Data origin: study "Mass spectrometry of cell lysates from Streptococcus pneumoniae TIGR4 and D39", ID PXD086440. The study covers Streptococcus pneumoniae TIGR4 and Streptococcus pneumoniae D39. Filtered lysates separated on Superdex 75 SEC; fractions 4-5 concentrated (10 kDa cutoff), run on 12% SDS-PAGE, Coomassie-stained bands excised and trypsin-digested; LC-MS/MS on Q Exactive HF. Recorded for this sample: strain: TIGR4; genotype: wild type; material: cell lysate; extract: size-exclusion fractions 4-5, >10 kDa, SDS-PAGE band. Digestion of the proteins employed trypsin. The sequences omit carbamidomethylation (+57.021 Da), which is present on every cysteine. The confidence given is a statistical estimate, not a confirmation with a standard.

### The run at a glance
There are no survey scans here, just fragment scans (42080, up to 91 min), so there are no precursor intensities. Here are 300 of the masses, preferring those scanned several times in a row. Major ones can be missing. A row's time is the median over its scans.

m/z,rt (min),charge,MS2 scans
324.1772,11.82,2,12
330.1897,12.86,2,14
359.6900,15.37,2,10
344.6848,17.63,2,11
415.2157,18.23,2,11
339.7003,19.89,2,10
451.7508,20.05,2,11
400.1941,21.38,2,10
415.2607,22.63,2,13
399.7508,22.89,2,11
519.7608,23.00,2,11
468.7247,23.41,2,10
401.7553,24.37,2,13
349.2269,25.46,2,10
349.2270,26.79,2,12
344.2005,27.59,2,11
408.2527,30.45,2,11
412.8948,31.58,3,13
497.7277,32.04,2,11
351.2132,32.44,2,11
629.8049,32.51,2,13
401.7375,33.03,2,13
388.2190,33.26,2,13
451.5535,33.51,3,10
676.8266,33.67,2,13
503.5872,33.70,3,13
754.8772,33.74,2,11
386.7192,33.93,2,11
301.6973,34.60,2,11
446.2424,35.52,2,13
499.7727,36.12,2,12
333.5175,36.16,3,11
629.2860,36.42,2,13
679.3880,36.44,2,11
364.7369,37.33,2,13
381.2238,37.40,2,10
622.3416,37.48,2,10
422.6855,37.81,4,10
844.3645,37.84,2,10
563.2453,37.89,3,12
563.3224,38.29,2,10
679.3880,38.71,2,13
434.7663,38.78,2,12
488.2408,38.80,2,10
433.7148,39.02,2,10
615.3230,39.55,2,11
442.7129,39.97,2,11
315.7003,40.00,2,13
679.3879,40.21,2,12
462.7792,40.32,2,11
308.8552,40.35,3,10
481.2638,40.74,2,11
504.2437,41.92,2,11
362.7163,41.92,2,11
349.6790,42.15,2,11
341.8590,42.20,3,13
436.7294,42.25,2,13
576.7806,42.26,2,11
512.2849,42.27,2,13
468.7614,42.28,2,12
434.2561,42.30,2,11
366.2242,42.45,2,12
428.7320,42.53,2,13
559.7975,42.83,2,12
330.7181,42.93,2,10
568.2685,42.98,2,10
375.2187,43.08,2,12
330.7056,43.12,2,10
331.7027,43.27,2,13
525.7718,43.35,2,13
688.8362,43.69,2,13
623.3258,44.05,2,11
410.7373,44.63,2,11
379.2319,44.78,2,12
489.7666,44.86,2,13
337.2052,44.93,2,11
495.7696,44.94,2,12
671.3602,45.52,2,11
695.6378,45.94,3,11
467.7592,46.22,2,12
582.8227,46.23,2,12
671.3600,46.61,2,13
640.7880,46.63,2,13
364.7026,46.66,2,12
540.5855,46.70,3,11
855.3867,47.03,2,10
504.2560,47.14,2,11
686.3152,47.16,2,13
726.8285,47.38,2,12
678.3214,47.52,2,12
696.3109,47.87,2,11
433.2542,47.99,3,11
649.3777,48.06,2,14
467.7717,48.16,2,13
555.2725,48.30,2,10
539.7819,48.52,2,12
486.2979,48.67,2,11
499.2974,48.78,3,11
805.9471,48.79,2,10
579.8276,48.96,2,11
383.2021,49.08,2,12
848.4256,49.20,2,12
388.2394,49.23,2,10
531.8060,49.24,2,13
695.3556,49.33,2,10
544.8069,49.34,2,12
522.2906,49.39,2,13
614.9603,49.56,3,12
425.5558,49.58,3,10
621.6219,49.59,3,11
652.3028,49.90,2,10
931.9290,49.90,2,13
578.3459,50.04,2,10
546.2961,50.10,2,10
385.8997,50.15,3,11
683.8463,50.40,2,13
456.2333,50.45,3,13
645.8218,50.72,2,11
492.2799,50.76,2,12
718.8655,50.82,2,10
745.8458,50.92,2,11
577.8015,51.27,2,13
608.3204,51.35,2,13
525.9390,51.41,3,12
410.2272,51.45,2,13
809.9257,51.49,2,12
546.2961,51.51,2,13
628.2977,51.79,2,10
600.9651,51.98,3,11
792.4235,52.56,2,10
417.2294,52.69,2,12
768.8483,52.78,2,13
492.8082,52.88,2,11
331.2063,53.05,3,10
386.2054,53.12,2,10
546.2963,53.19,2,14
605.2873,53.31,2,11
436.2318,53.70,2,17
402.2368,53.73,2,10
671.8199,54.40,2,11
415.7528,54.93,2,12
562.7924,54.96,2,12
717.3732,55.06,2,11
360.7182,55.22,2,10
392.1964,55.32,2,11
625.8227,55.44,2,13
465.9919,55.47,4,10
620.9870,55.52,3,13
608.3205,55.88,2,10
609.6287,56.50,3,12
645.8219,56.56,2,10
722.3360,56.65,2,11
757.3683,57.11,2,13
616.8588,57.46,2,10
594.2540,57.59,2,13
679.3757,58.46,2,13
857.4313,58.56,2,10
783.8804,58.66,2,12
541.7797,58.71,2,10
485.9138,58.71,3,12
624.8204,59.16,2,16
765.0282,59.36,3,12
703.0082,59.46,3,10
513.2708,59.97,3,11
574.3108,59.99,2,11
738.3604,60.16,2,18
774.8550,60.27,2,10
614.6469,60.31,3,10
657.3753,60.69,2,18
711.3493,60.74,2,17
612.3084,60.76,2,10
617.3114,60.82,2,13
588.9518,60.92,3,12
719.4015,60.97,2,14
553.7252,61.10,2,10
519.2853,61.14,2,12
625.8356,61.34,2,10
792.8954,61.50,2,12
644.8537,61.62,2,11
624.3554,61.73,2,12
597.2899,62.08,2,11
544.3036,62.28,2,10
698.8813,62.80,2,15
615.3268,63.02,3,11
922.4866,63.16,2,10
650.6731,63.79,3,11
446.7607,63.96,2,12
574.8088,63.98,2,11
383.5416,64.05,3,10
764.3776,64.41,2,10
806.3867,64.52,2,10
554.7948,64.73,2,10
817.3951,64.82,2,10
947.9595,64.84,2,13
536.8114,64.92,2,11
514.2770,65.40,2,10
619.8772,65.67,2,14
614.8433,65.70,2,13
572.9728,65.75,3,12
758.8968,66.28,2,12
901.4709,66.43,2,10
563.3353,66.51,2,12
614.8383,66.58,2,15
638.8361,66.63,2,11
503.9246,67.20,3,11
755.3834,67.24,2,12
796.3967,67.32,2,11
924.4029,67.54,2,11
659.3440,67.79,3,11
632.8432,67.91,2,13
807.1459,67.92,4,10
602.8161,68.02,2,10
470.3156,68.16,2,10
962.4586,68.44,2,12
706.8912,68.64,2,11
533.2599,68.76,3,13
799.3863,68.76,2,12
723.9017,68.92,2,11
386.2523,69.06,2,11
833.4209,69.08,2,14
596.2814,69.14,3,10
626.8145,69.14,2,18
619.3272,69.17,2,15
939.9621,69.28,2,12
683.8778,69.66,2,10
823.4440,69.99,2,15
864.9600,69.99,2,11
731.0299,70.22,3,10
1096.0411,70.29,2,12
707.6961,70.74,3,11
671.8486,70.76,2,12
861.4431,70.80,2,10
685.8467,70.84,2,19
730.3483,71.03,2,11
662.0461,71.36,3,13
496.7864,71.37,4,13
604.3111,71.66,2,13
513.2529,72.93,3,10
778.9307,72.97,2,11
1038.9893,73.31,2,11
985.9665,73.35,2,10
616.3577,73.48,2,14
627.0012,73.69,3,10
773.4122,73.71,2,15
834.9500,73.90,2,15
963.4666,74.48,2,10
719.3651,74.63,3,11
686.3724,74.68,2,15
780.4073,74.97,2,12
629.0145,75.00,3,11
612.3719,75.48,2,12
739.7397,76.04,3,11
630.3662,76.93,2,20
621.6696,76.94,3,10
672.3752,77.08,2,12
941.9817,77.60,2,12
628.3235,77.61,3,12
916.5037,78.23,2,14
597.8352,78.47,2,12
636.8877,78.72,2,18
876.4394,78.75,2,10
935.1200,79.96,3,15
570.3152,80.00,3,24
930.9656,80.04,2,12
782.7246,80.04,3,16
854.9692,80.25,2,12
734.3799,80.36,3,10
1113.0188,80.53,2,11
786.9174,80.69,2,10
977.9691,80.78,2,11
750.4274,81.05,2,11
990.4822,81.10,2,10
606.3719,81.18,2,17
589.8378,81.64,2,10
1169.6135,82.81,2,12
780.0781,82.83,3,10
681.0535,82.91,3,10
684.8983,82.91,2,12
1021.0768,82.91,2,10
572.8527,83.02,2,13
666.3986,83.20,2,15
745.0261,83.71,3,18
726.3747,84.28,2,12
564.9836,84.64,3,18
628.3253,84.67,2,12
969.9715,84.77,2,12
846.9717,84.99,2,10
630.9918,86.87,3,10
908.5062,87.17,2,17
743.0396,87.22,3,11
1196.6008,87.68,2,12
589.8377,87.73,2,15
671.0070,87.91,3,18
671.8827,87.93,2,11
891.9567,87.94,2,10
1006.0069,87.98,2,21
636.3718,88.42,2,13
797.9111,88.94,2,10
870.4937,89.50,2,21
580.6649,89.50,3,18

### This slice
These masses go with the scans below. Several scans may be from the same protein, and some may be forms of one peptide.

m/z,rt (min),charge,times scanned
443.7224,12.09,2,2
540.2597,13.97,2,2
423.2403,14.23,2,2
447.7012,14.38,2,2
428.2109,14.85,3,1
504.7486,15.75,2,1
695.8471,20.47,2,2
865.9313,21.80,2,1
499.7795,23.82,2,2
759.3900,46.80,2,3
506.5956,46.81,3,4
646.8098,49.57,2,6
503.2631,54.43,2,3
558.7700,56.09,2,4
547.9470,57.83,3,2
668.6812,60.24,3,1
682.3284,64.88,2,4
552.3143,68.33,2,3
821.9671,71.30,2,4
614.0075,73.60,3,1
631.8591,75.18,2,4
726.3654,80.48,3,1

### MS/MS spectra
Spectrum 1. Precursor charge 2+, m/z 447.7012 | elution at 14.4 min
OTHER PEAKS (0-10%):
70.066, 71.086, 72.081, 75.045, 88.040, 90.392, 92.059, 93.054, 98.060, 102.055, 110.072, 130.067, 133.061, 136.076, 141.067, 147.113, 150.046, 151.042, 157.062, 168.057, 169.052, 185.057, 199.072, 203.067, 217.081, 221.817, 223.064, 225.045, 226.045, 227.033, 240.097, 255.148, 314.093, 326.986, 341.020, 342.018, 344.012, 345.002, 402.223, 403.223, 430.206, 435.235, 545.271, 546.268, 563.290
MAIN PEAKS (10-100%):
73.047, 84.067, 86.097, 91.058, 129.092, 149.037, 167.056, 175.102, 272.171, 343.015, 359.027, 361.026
First choice: DSEQYPR (fairly confident, 90%)
Annotation: {"272.171": "y2", "435.235": "y3", "563.290": "y4", "203.067": "b2", "255.148": "y2-17", "546.268": "y4-17", "185.057": "b2-18", "314.093": "b3-18", "88.040": "a1", "70.066": "imm. P", "102.055": "imm. E", "136.076": "imm. Y"}

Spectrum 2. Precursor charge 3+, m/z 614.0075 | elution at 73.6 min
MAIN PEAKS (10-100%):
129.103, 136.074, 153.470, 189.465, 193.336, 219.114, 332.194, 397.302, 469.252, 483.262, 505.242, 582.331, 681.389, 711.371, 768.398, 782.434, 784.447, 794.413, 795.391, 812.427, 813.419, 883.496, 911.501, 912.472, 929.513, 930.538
First choice: TGRPAVETVFTVLHAGGK (fairly confident, 90%)
Annotation: {"332.194": "y4", "469.252": "y5", "929.513": "y9", "483.262": "b5", "582.331": "b6", "711.371": "b7", "812.427": "b8", "911.501": "b9", "129.103": "y1-18", "794.413": "b8-18", "795.391": "b8-17", "883.496": "a9"}

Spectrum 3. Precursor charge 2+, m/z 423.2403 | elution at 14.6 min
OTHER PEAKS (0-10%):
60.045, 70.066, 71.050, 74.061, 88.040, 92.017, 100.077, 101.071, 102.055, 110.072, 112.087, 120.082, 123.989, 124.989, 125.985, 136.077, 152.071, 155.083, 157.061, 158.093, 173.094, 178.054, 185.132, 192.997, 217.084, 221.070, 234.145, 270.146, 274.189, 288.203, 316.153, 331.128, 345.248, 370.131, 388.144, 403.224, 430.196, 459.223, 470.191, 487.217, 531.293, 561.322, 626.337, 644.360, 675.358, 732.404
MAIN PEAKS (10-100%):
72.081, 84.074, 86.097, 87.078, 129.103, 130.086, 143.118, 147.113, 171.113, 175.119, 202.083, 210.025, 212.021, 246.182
First choice: LGNSEVVK (confident, 99%)
Annotation: {"147.113": "y1", "246.182": "y2", "345.248": "y3", "561.322": "y5", "675.358": "y6", "171.113": "b2", "129.103": "y1-18", "130.086": "y1-17", "143.118": "a2", "388.144": "int. GNSE", "60.045": "imm. S", "72.081": "imm. V", "86.097": "imm. L/I", "102.055": "imm. E"}

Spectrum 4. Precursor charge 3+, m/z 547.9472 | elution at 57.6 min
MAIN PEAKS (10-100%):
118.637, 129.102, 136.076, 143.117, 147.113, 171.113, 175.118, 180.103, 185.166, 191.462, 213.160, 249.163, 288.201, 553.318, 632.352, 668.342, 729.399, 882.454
First choice: LVLM(ox)TDADVDGAHIR (fairly confident, 90%)
Annotation: {"175.118": "y1", "288.201": "y2", "553.318": "y5", "668.342": "y6", "213.160": "b2", "185.166": "a2"}

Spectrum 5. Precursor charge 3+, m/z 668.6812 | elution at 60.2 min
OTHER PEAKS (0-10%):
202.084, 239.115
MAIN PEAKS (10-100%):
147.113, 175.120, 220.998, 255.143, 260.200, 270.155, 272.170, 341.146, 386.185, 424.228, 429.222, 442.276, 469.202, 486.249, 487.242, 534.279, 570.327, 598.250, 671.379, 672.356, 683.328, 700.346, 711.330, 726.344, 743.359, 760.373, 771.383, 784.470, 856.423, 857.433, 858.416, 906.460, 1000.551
First choice: VGSEIKEYIQPGADQEIK (fairly confident, 90%)
Annotation: {"147.113": "y1", "260.200": "y2", "760.373": "y7", "857.433": "y8", "429.222": "y8^2", "486.249": "b5", "906.460": "b8", "743.359": "y7-17", "341.146": "int. PGAD", "469.202": "int. PGADQ", "598.250": "int. PGADQE"}

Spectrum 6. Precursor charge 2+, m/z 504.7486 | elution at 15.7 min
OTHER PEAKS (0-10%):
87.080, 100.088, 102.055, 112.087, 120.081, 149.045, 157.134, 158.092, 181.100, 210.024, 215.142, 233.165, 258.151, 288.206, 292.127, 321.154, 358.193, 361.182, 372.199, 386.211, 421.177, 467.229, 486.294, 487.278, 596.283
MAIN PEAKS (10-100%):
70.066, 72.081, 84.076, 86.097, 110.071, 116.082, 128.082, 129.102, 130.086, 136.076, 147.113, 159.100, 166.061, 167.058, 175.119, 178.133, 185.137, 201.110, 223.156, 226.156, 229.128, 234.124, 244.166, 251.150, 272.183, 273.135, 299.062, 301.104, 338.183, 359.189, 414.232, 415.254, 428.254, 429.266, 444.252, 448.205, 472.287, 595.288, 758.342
First choice: IHYQEYR (confident, 99%)
Annotation: {"175.119": "y1", "338.183": "y2", "467.229": "y3", "595.288": "y4", "758.342": "y5", "448.205": "y6^2", "251.150": "b2", "158.092": "y1-17", "321.154": "y2-17", "223.156": "a2", "386.211": "a3", "86.097": "imm. L/I", "102.055": "imm. E", "110.071": "imm. H", "112.087": "imm. R-17", "136.076": "imm. Y"}

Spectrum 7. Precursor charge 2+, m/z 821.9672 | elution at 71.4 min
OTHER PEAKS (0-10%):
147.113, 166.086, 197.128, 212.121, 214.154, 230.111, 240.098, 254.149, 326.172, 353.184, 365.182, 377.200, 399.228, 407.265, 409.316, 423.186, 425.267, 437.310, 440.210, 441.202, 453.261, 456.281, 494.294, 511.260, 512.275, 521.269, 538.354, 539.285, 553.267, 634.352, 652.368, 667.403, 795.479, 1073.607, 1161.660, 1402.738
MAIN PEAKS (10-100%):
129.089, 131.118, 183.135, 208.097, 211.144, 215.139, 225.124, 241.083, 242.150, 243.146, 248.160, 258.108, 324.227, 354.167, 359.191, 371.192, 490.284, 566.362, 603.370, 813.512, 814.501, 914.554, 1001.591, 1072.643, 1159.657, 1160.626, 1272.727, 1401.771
First choice: IQEISASTPLILETK (confident, 99%)
Annotation: {"147.113": "y1", "248.160": "y2", "377.200": "y3", "490.284": "y4", "603.370": "y5", "813.512": "y7", "407.265": "y7^2", "914.554": "y8", "1001.591": "y9", "1072.643": "y10", "1159.657": "y11", "1272.727": "y12", "1401.771": "y13", "242.150": "b2", "371.192": "b3", "359.191": "y3-18", "225.124": "b2-17", "353.184": "b3-18", "354.167": "b3-17", "214.154": "a2", "211.144": "int. PL", "230.111": "int. QE-28", "240.098": "int. QE-18", "258.108": "int. QE", "324.227": "int. PLI", "437.310": "int. PLIL", "667.403": "int. PLILET"}

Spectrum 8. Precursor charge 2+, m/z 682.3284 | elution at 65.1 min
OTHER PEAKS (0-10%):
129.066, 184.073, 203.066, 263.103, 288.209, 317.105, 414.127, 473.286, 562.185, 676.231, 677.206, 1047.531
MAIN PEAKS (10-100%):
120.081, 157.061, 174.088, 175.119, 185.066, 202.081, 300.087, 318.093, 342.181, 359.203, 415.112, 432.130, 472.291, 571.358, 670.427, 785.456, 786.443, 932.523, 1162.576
First choice: NSDDFDVVIPSR (confident, 99%)
Annotation: {"175.119": "y1", "359.203": "y3", "472.291": "y4", "571.358": "y5", "670.427": "y6", "785.456": "y7", "932.523": "y8", "1047.531": "y9", "1162.576": "y10", "202.081": "b2", "317.105": "b3", "432.130": "b4", "342.181": "y3-17", "184.073": "b2-18", "300.087": "b3-17", "414.127": "b4-18", "415.112": "b4-17", "562.185": "b5-17", "676.231": "b6-18", "677.206": "b6-17", "174.088": "a2", "203.066": "int. SD", "263.103": "int. DF", "318.093": "int. SDD", "120.081": "imm. F"}

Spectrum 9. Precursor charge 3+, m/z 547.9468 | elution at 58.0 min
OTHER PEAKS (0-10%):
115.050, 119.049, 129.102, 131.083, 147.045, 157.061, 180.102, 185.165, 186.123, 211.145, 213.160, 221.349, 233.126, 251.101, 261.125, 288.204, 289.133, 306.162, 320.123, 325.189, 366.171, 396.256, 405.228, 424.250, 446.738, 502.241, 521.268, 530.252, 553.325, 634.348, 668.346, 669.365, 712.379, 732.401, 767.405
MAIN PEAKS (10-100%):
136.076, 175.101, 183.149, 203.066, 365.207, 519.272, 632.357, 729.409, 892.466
The same precursor as scan 4 and at about the same time. The peaks in common include that scan's b2, y2, y5 and y6.
First choice: LVLM(ox)TDADVDGAHIR (fairly confident, 90%)
Annotation: {"288.204": "y2", "553.325": "y5", "668.346": "y6", "767.405": "y7", "213.160": "b2", "185.165": "a2"}
Further peaks fit a co-eluting peptide: SDYPLNVMR/2 at m/z 547.77, with b2 203.066, y2 306.162, y3 405.228, y4 519.272, y5 632.357, y6 729.409, y7 892.466

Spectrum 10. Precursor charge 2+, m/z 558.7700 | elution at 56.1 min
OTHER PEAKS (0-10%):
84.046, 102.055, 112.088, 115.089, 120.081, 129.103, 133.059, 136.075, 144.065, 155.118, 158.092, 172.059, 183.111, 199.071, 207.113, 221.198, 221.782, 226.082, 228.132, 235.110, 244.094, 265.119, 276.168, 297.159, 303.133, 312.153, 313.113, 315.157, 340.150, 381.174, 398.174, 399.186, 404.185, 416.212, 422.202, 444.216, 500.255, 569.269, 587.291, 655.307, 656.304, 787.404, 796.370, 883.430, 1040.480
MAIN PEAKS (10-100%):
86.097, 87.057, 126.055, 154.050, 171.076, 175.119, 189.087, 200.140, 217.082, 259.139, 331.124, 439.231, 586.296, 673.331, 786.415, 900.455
First choice: SENISFYTR (confident, 99%)
Annotation: {"175.119": "y1", "276.168": "y2", "439.231": "y3", "586.296": "y4", "673.331": "y5", "786.415": "y6", "900.455": "y7", "217.082": "b2", "331.124": "b3", "444.216": "b4", "158.092": "y1-17", "259.139": "y2-17", "422.202": "y3-17", "569.269": "y4-17", "655.307": "y5-18", "656.304": "y5-17", "883.430": "y7-17", "199.071": "b2-18", "313.113": "b3-18", "189.087": "a2", "303.133": "a3", "416.212": "a4", "200.140": "int. NI-28", "207.113": "int. SF-28", "226.082": "int. EN-18", "228.132": "int. NI", "235.110": "int. SF", "244.094": "int. EN", "265.119": "int. YT", "398.174": "int. SFY", "84.046": "imm. E-18", "86.097": "imm. L/I", "87.057": "imm. N", "102.055": "imm. E", "112.088": "imm. R-17", "120.081": "imm. F", "136.075": "imm. Y"}

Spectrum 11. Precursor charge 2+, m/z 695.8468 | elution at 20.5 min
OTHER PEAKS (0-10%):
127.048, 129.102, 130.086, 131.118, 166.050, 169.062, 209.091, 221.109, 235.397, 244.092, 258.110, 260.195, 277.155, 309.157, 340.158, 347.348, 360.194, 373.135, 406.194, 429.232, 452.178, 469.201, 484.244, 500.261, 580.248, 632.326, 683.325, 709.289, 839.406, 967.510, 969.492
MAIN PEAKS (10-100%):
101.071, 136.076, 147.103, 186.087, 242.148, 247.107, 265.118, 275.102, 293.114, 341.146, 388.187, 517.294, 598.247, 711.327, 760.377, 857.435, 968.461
Compared with scan 5, the neutral mass is about 613.34 Da lighter. The peaks in common include that scan's y2, y7 and y8. Shifted by that mass: that scan's b8 to 293.114 (b2 here).
First choice: EYIQPGADQEIK (confident, 99%)
Annotation: {"260.195": "y2", "517.294": "y4", "632.326": "y5", "760.377": "y7", "857.435": "y8", "293.114": "b2", "406.194": "b3", "129.102": "y1-18", "130.086": "y1-17", "500.261": "y4-17", "968.461": "y9-17", "484.244": "y9-18^2", "275.102": "b2-18", "388.187": "b3-18", "265.118": "a2", "242.148": "int. IQ", "244.092": "int. DQ", "341.146": "int. PGAD", "373.135": "int. DQE", "469.201": "int. PGADQ", "598.247": "int. PGADQE", "101.071": "imm. Q", "136.076": "imm. Y"}

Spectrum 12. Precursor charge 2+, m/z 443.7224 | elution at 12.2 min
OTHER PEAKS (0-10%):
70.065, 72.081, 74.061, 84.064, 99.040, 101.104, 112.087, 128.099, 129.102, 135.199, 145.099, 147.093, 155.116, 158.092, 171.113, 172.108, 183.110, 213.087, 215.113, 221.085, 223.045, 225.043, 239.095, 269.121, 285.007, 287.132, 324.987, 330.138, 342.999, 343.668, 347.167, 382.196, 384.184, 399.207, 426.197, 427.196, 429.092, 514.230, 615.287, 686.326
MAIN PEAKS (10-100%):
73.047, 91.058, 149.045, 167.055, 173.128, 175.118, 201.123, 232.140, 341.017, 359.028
First choice: TVATDSHR (confident, 99%)
Annotation: {"175.118": "y1", "399.207": "y3", "514.230": "y4", "615.287": "y5", "686.326": "y6", "343.668": "y6^2", "201.123": "b2", "158.092": "y1-17", "183.110": "b2-18", "74.061": "a1", "173.128": "a2", "72.081": "imm. V", "112.087": "imm. R-17"}

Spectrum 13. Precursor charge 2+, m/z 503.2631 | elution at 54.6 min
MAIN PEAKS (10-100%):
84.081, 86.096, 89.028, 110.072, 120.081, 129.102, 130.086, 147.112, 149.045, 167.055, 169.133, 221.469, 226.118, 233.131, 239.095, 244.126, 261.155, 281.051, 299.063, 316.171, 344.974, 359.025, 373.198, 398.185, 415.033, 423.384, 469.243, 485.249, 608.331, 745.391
First choice: M(ox)IHFSINK (confident, 99%)
Annotation: {"147.112": "y1", "261.155": "y2", "608.331": "y5", "745.391": "y6", "373.198": "y6^2", "398.185": "b3", "129.102": "y1-18", "130.086": "y1-17", "244.126": "y2-17", "233.131": "a2", "485.249": "int. IHFS", "84.081": "imm. K-17", "86.096": "imm. L/I", "110.072": "imm. H", "120.081": "imm. F"}

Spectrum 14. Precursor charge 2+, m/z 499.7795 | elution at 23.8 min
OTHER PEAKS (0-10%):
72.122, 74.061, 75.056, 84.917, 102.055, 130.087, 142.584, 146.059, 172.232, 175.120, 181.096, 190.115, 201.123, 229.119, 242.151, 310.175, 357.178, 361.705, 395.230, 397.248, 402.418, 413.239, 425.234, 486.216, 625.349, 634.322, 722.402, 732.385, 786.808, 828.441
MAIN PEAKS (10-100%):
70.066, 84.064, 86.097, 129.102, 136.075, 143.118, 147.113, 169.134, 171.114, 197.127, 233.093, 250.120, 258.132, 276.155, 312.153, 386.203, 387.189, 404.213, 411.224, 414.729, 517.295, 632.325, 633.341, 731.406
First choice: GIPVDIQEK (confident, 99%)
Annotation: {"147.113": "y1", "276.155": "y2", "404.213": "y3", "517.295": "y4", "632.325": "y5", "731.406": "y6", "828.441": "y7", "414.729": "y7^2", "171.114": "b2", "129.102": "y1-18", "130.087": "y1-17", "386.203": "y3-18", "387.189": "y3-17", "143.118": "a2", "169.134": "int. PV-28", "197.127": "int. PV", "201.123": "int. DI-28", "229.119": "int. DI", "242.151": "int. IQ", "312.153": "int. PVD", "357.178": "int. DIQ", "486.216": "int. DIQE", "70.066": "imm. P", "86.097": "imm. L/I", "102.055": "imm. E"}

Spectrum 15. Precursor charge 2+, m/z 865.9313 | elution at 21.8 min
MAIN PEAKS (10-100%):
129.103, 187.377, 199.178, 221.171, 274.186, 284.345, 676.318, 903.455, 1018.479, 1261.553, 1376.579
First choice: LLKDNEDNLTGEDVR (fairly confident, 90%)
Annotation: {"274.186": "y2", "676.318": "y6", "903.455": "y8", "1018.479": "y9", "1261.553": "y11", "1376.579": "y12", "199.178": "a2"}

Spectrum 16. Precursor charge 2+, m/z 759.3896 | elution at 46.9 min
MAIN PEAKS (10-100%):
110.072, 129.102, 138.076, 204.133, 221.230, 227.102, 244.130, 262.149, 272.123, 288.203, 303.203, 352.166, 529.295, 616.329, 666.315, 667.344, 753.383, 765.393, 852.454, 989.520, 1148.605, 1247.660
First choice: DGVVSAHVHSPEVGK (confident, 99%)
Annotation: {"204.133": "y2", "303.203": "y3", "529.295": "y5", "616.329": "y6", "753.383": "y7", "852.454": "y8", "989.520": "y9", "272.123": "b3", "666.315": "b7", "765.393": "b8", "129.102": "y1-18", "244.130": "a3", "227.102": "int. PE", "110.072": "imm. H"}

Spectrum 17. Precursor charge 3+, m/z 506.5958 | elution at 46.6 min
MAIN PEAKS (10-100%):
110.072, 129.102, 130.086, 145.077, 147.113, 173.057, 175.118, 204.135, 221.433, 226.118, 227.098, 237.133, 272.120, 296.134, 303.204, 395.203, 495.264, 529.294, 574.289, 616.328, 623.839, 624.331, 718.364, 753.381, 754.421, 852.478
The same neutral mass as scan 16, in a different charge state and at about the same time. The peaks in common include that scan's b3, y2, y3, y5, y6 and y7.
First choice: DGVVSAHVHSPEVGK (confident, 99%)
Annotation: {"147.113": "y1", "204.135": "y2", "303.204": "y3", "529.294": "y5", "616.328": "y6", "753.381": "y7", "495.264": "y9^2", "574.289": "y11^2", "623.839": "y12^2", "173.057": "b2", "272.120": "b3", "129.102": "y1-18", "130.086": "y1-17", "237.133": "int. HV", "296.134": "int. SAH", "395.203": "int. VSAH", "110.072": "imm. H"}

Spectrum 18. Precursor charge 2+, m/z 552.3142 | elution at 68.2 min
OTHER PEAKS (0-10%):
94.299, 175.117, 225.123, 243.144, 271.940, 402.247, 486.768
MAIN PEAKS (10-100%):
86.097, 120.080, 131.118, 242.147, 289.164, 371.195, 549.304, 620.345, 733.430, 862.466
First choice: IQELAFLNR (confident, 99%)
Annotation: {"175.117": "y1", "289.164": "y2", "402.247": "y3", "549.304": "y4", "620.345": "y5", "733.430": "y6", "862.466": "y7", "242.147": "b2", "371.195": "b3", "486.768": "y8-18^2", "225.123": "b2-17", "86.097": "imm. L/I", "120.080": "imm. F"}

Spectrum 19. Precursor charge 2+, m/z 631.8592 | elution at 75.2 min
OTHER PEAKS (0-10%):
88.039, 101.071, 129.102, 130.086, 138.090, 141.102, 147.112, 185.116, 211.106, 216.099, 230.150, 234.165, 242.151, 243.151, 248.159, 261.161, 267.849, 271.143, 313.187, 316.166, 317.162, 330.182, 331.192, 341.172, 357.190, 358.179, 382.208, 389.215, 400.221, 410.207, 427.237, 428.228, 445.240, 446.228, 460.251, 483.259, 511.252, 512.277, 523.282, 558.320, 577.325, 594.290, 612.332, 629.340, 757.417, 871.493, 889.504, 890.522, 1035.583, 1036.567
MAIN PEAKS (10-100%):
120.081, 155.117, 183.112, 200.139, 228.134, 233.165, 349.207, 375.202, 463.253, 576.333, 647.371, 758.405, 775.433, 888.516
First choice: NLFLQALNTTK (confident, 99%)
Annotation: {"147.112": "y1", "248.159": "y2", "349.207": "y3", "463.253": "y4", "576.333": "y5", "647.371": "y6", "775.433": "y7", "888.516": "y8", "1035.583": "y9", "228.134": "b2", "375.202": "b3", "129.102": "y1-18", "130.086": "y1-17", "230.150": "y2-18", "331.192": "y3-18", "445.240": "y4-18", "446.228": "y4-17", "558.320": "y5-18", "757.417": "y7-18", "758.405": "y7-17", "871.493": "y8-17", "211.106": "b2-17", "357.190": "b3-18", "358.179": "b3-17", "200.139": "a2", "216.099": "int. NT", "233.165": "int. LF-28", "242.151": "int. LQ", "261.161": "int. LF", "313.187": "int. LQA", "389.215": "int. FLQ", "400.221": "int. ALNT", "460.251": "int. FLQA", "101.071": "imm. Q", "120.081": "imm. F"}

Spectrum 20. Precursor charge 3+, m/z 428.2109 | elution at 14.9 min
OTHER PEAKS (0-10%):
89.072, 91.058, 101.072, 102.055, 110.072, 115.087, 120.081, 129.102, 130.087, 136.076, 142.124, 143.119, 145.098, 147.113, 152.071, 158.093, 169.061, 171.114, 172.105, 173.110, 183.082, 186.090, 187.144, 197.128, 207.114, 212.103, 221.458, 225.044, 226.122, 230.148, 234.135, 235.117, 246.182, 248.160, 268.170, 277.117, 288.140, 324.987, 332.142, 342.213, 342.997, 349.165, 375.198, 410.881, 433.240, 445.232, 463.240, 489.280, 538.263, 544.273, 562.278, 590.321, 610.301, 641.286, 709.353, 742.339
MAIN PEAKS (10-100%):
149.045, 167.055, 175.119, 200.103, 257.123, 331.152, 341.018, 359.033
First choice: HPNPQFEGQTK (confident, 99%)
Annotation: {"147.113": "y1", "248.160": "y2", "433.240": "y4", "562.278": "y5", "709.353": "y6", "235.117": "b2", "349.165": "b3", "129.102": "y1-18", "130.087": "y1-17", "230.148": "y2-18", "544.273": "y5-18", "331.152": "b3-18", "101.072": "imm. Q", "102.055": "imm. E", "110.072": "imm. H", "120.081": "imm. F"}

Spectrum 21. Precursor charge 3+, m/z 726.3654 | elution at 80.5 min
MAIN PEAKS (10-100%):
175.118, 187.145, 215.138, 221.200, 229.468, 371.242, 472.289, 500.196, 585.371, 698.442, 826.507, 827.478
First choice: TLVPADTDEDFM(ox)QLITPVR (fairly confident, 90%)
Annotation: {"175.118": "y1", "371.242": "y3", "472.289": "y4", "585.371": "y5", "826.507": "y7", "215.138": "b2", "187.145": "a2", "500.196": "int. PADTD"}

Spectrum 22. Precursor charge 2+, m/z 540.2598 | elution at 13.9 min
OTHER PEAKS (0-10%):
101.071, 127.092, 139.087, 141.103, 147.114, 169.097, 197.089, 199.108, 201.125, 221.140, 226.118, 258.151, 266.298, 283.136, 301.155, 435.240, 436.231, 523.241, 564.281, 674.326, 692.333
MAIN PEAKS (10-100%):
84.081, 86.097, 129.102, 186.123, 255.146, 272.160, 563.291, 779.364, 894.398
First choice: GKDSEQYPR (confident, 99%)
Annotation: {"435.240": "y3", "563.291": "y4", "692.333": "y5", "779.364": "y6", "894.398": "y7", "186.123": "b2", "301.155": "b3", "255.146": "y2-17", "674.326": "y5-18", "169.097": "b2-17", "283.136": "b3-18", "84.081": "imm. K-17", "101.071": "imm. Q"}

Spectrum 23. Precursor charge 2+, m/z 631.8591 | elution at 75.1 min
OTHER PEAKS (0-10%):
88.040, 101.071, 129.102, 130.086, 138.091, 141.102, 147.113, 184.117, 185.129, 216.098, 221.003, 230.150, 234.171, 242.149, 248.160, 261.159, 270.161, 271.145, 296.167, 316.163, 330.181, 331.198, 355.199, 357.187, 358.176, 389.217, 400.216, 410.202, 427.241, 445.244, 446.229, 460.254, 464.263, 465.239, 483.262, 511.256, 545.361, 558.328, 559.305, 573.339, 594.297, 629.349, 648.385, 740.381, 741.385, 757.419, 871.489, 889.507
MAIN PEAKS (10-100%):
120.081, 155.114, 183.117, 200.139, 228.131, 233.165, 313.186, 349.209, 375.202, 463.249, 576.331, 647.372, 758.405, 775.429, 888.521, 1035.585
The same precursor as scan 19 and at about the same time. The peaks in common include that scan's y2, y3, y4, y5, y6, y7, y8 and y9.
First choice: NLFLQALNTTK (confident, 99%)
Annotation: {"147.113": "y1", "248.160": "y2", "349.209": "y3", "463.249": "y4", "576.331": "y5", "647.372": "y6", "775.429": "y7", "888.521": "y8", "1035.585": "y9", "228.131": "b2", "375.202": "b3", "129.102": "y1-18", "130.086": "y1-17", "230.150": "y2-18", "331.198": "y3-18", "445.244": "y4-18", "446.229": "y4-17", "558.328": "y5-18", "559.305": "y5-17", "757.419": "y7-18", "758.405": "y7-17", "871.489": "y8-17", "357.187": "b3-18", "358.176": "b3-17", "200.139": "a2", "185.129": "int. AL", "216.098": "int. NT", "233.165": "int. LF-28", "242.149": "int. LQ", "261.159": "int. LF", "313.186": "int. LQA", "389.217": "int. FLQ", "400.216": "int. ALNT", "460.254": "int. FLQA", "101.071": "imm. Q", "120.081": "imm. F", "234.171": "int. LF-28 isotope"}

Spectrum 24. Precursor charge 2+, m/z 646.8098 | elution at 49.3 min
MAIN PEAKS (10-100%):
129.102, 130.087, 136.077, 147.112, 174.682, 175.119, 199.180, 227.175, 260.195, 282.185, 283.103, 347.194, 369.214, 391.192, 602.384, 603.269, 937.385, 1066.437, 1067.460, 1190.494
First choice: LLEGNYPDTDR (confident, 99%)
Annotation: {"175.119": "y1", "391.192": "y3", "603.269": "y5", "937.385": "y8", "1066.437": "y9", "227.175": "b2", "199.180": "a2", "136.077": "imm. Y"}

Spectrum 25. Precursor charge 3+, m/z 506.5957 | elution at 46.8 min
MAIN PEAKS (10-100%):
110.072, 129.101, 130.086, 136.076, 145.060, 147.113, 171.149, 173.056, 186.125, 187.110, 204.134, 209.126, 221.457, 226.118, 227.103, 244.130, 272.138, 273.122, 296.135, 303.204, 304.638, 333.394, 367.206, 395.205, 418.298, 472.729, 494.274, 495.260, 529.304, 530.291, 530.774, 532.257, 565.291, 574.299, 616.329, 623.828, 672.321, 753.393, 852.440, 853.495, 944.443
Same precursor as scan 17 and at about the same time. Recurring here: that scan's y2, y3, y5, y6, y7, y9^2, y11^2 and y12^2.
First choice: DGVVSAHVHSPEVGK (confident, 99%)
Annotation: {"147.113": "y1", "204.134": "y2", "303.204": "y3", "529.304": "y5", "616.329": "y6", "753.393": "y7", "495.260": "y9^2", "530.774": "y10^2", "574.299": "y11^2", "623.828": "y12^2", "173.056": "b2", "129.101": "y1-18", "130.086": "y1-17", "186.125": "y2-18", "187.110": "y2-17", "565.291": "y11-18^2", "145.060": "a2", "244.130": "a3", "227.103": "int. PE", "296.135": "int. SAH", "395.205": "int. VSAH", "110.072": "imm. H"}

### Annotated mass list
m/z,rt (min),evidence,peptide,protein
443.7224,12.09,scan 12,TVATDSHR,dnaN
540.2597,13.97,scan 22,GKDSEQYPR,dnaN
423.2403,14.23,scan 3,LGNSEVVK,gyrB
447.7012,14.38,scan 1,DSEQYPR,dnaN
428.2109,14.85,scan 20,HPNPQFEGQTK,gyrB
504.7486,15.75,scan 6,IHYQEYR,gyrB
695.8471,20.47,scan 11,EYIQPGADQEIK,gyrB
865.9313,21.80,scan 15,LLKDNEDNLTGEDVR,gyrB
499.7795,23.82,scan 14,GIPVDIQEK,gyrB
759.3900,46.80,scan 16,DGVVSAHVHSPEVGK,dnaN
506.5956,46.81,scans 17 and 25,DGVVSAHVHSPEVGK,dnaN
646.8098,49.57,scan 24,LLEGNYPDTDR,dnaN
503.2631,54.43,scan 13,M(ox)IHFSINK,dnaN
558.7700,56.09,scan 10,SENISFYTR,dnaN
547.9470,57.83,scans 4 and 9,LVLM(ox)TDADVDGAHIR,gyrB
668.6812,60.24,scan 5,VGSEIKEYIQPGADQEIK,gyrB
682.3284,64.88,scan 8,NSDDFDVVIPSR,dnaN
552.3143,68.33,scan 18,IQELAFLNR,gyrB
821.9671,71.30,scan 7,IQEISASTPLILETK,dnaN
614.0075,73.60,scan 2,TGRPAVETVFTVLHAGGK,gyrB
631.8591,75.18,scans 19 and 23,NLFLQALNTTK,dnaN
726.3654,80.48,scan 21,TLVPADTDEDFM(ox)QLITPVR,dnaN

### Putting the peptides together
- Scans 1, 7, 8, 10, 12, 13, 16, 17, 19, 21, 22, 23, 24 and 25: 11 peptides of Beta sliding clamp (dnaN, O06672). These scans cover residues 1-19, 117-140, 177-184, 195-206, 235-254, 296-310 and 358-376 of its 378 residues.
- Scans 2, 3, 4, 5, 6, 9, 11, 14, 15, 18 and 20: 10 peptides of DNA gyrase subunit B (gyrB, P0A4L9). These scans cover residues 84-110, 147-153, 198-206, 311-325, 336-346, 349-356, 501-515 and 547-564 of its 648 residues.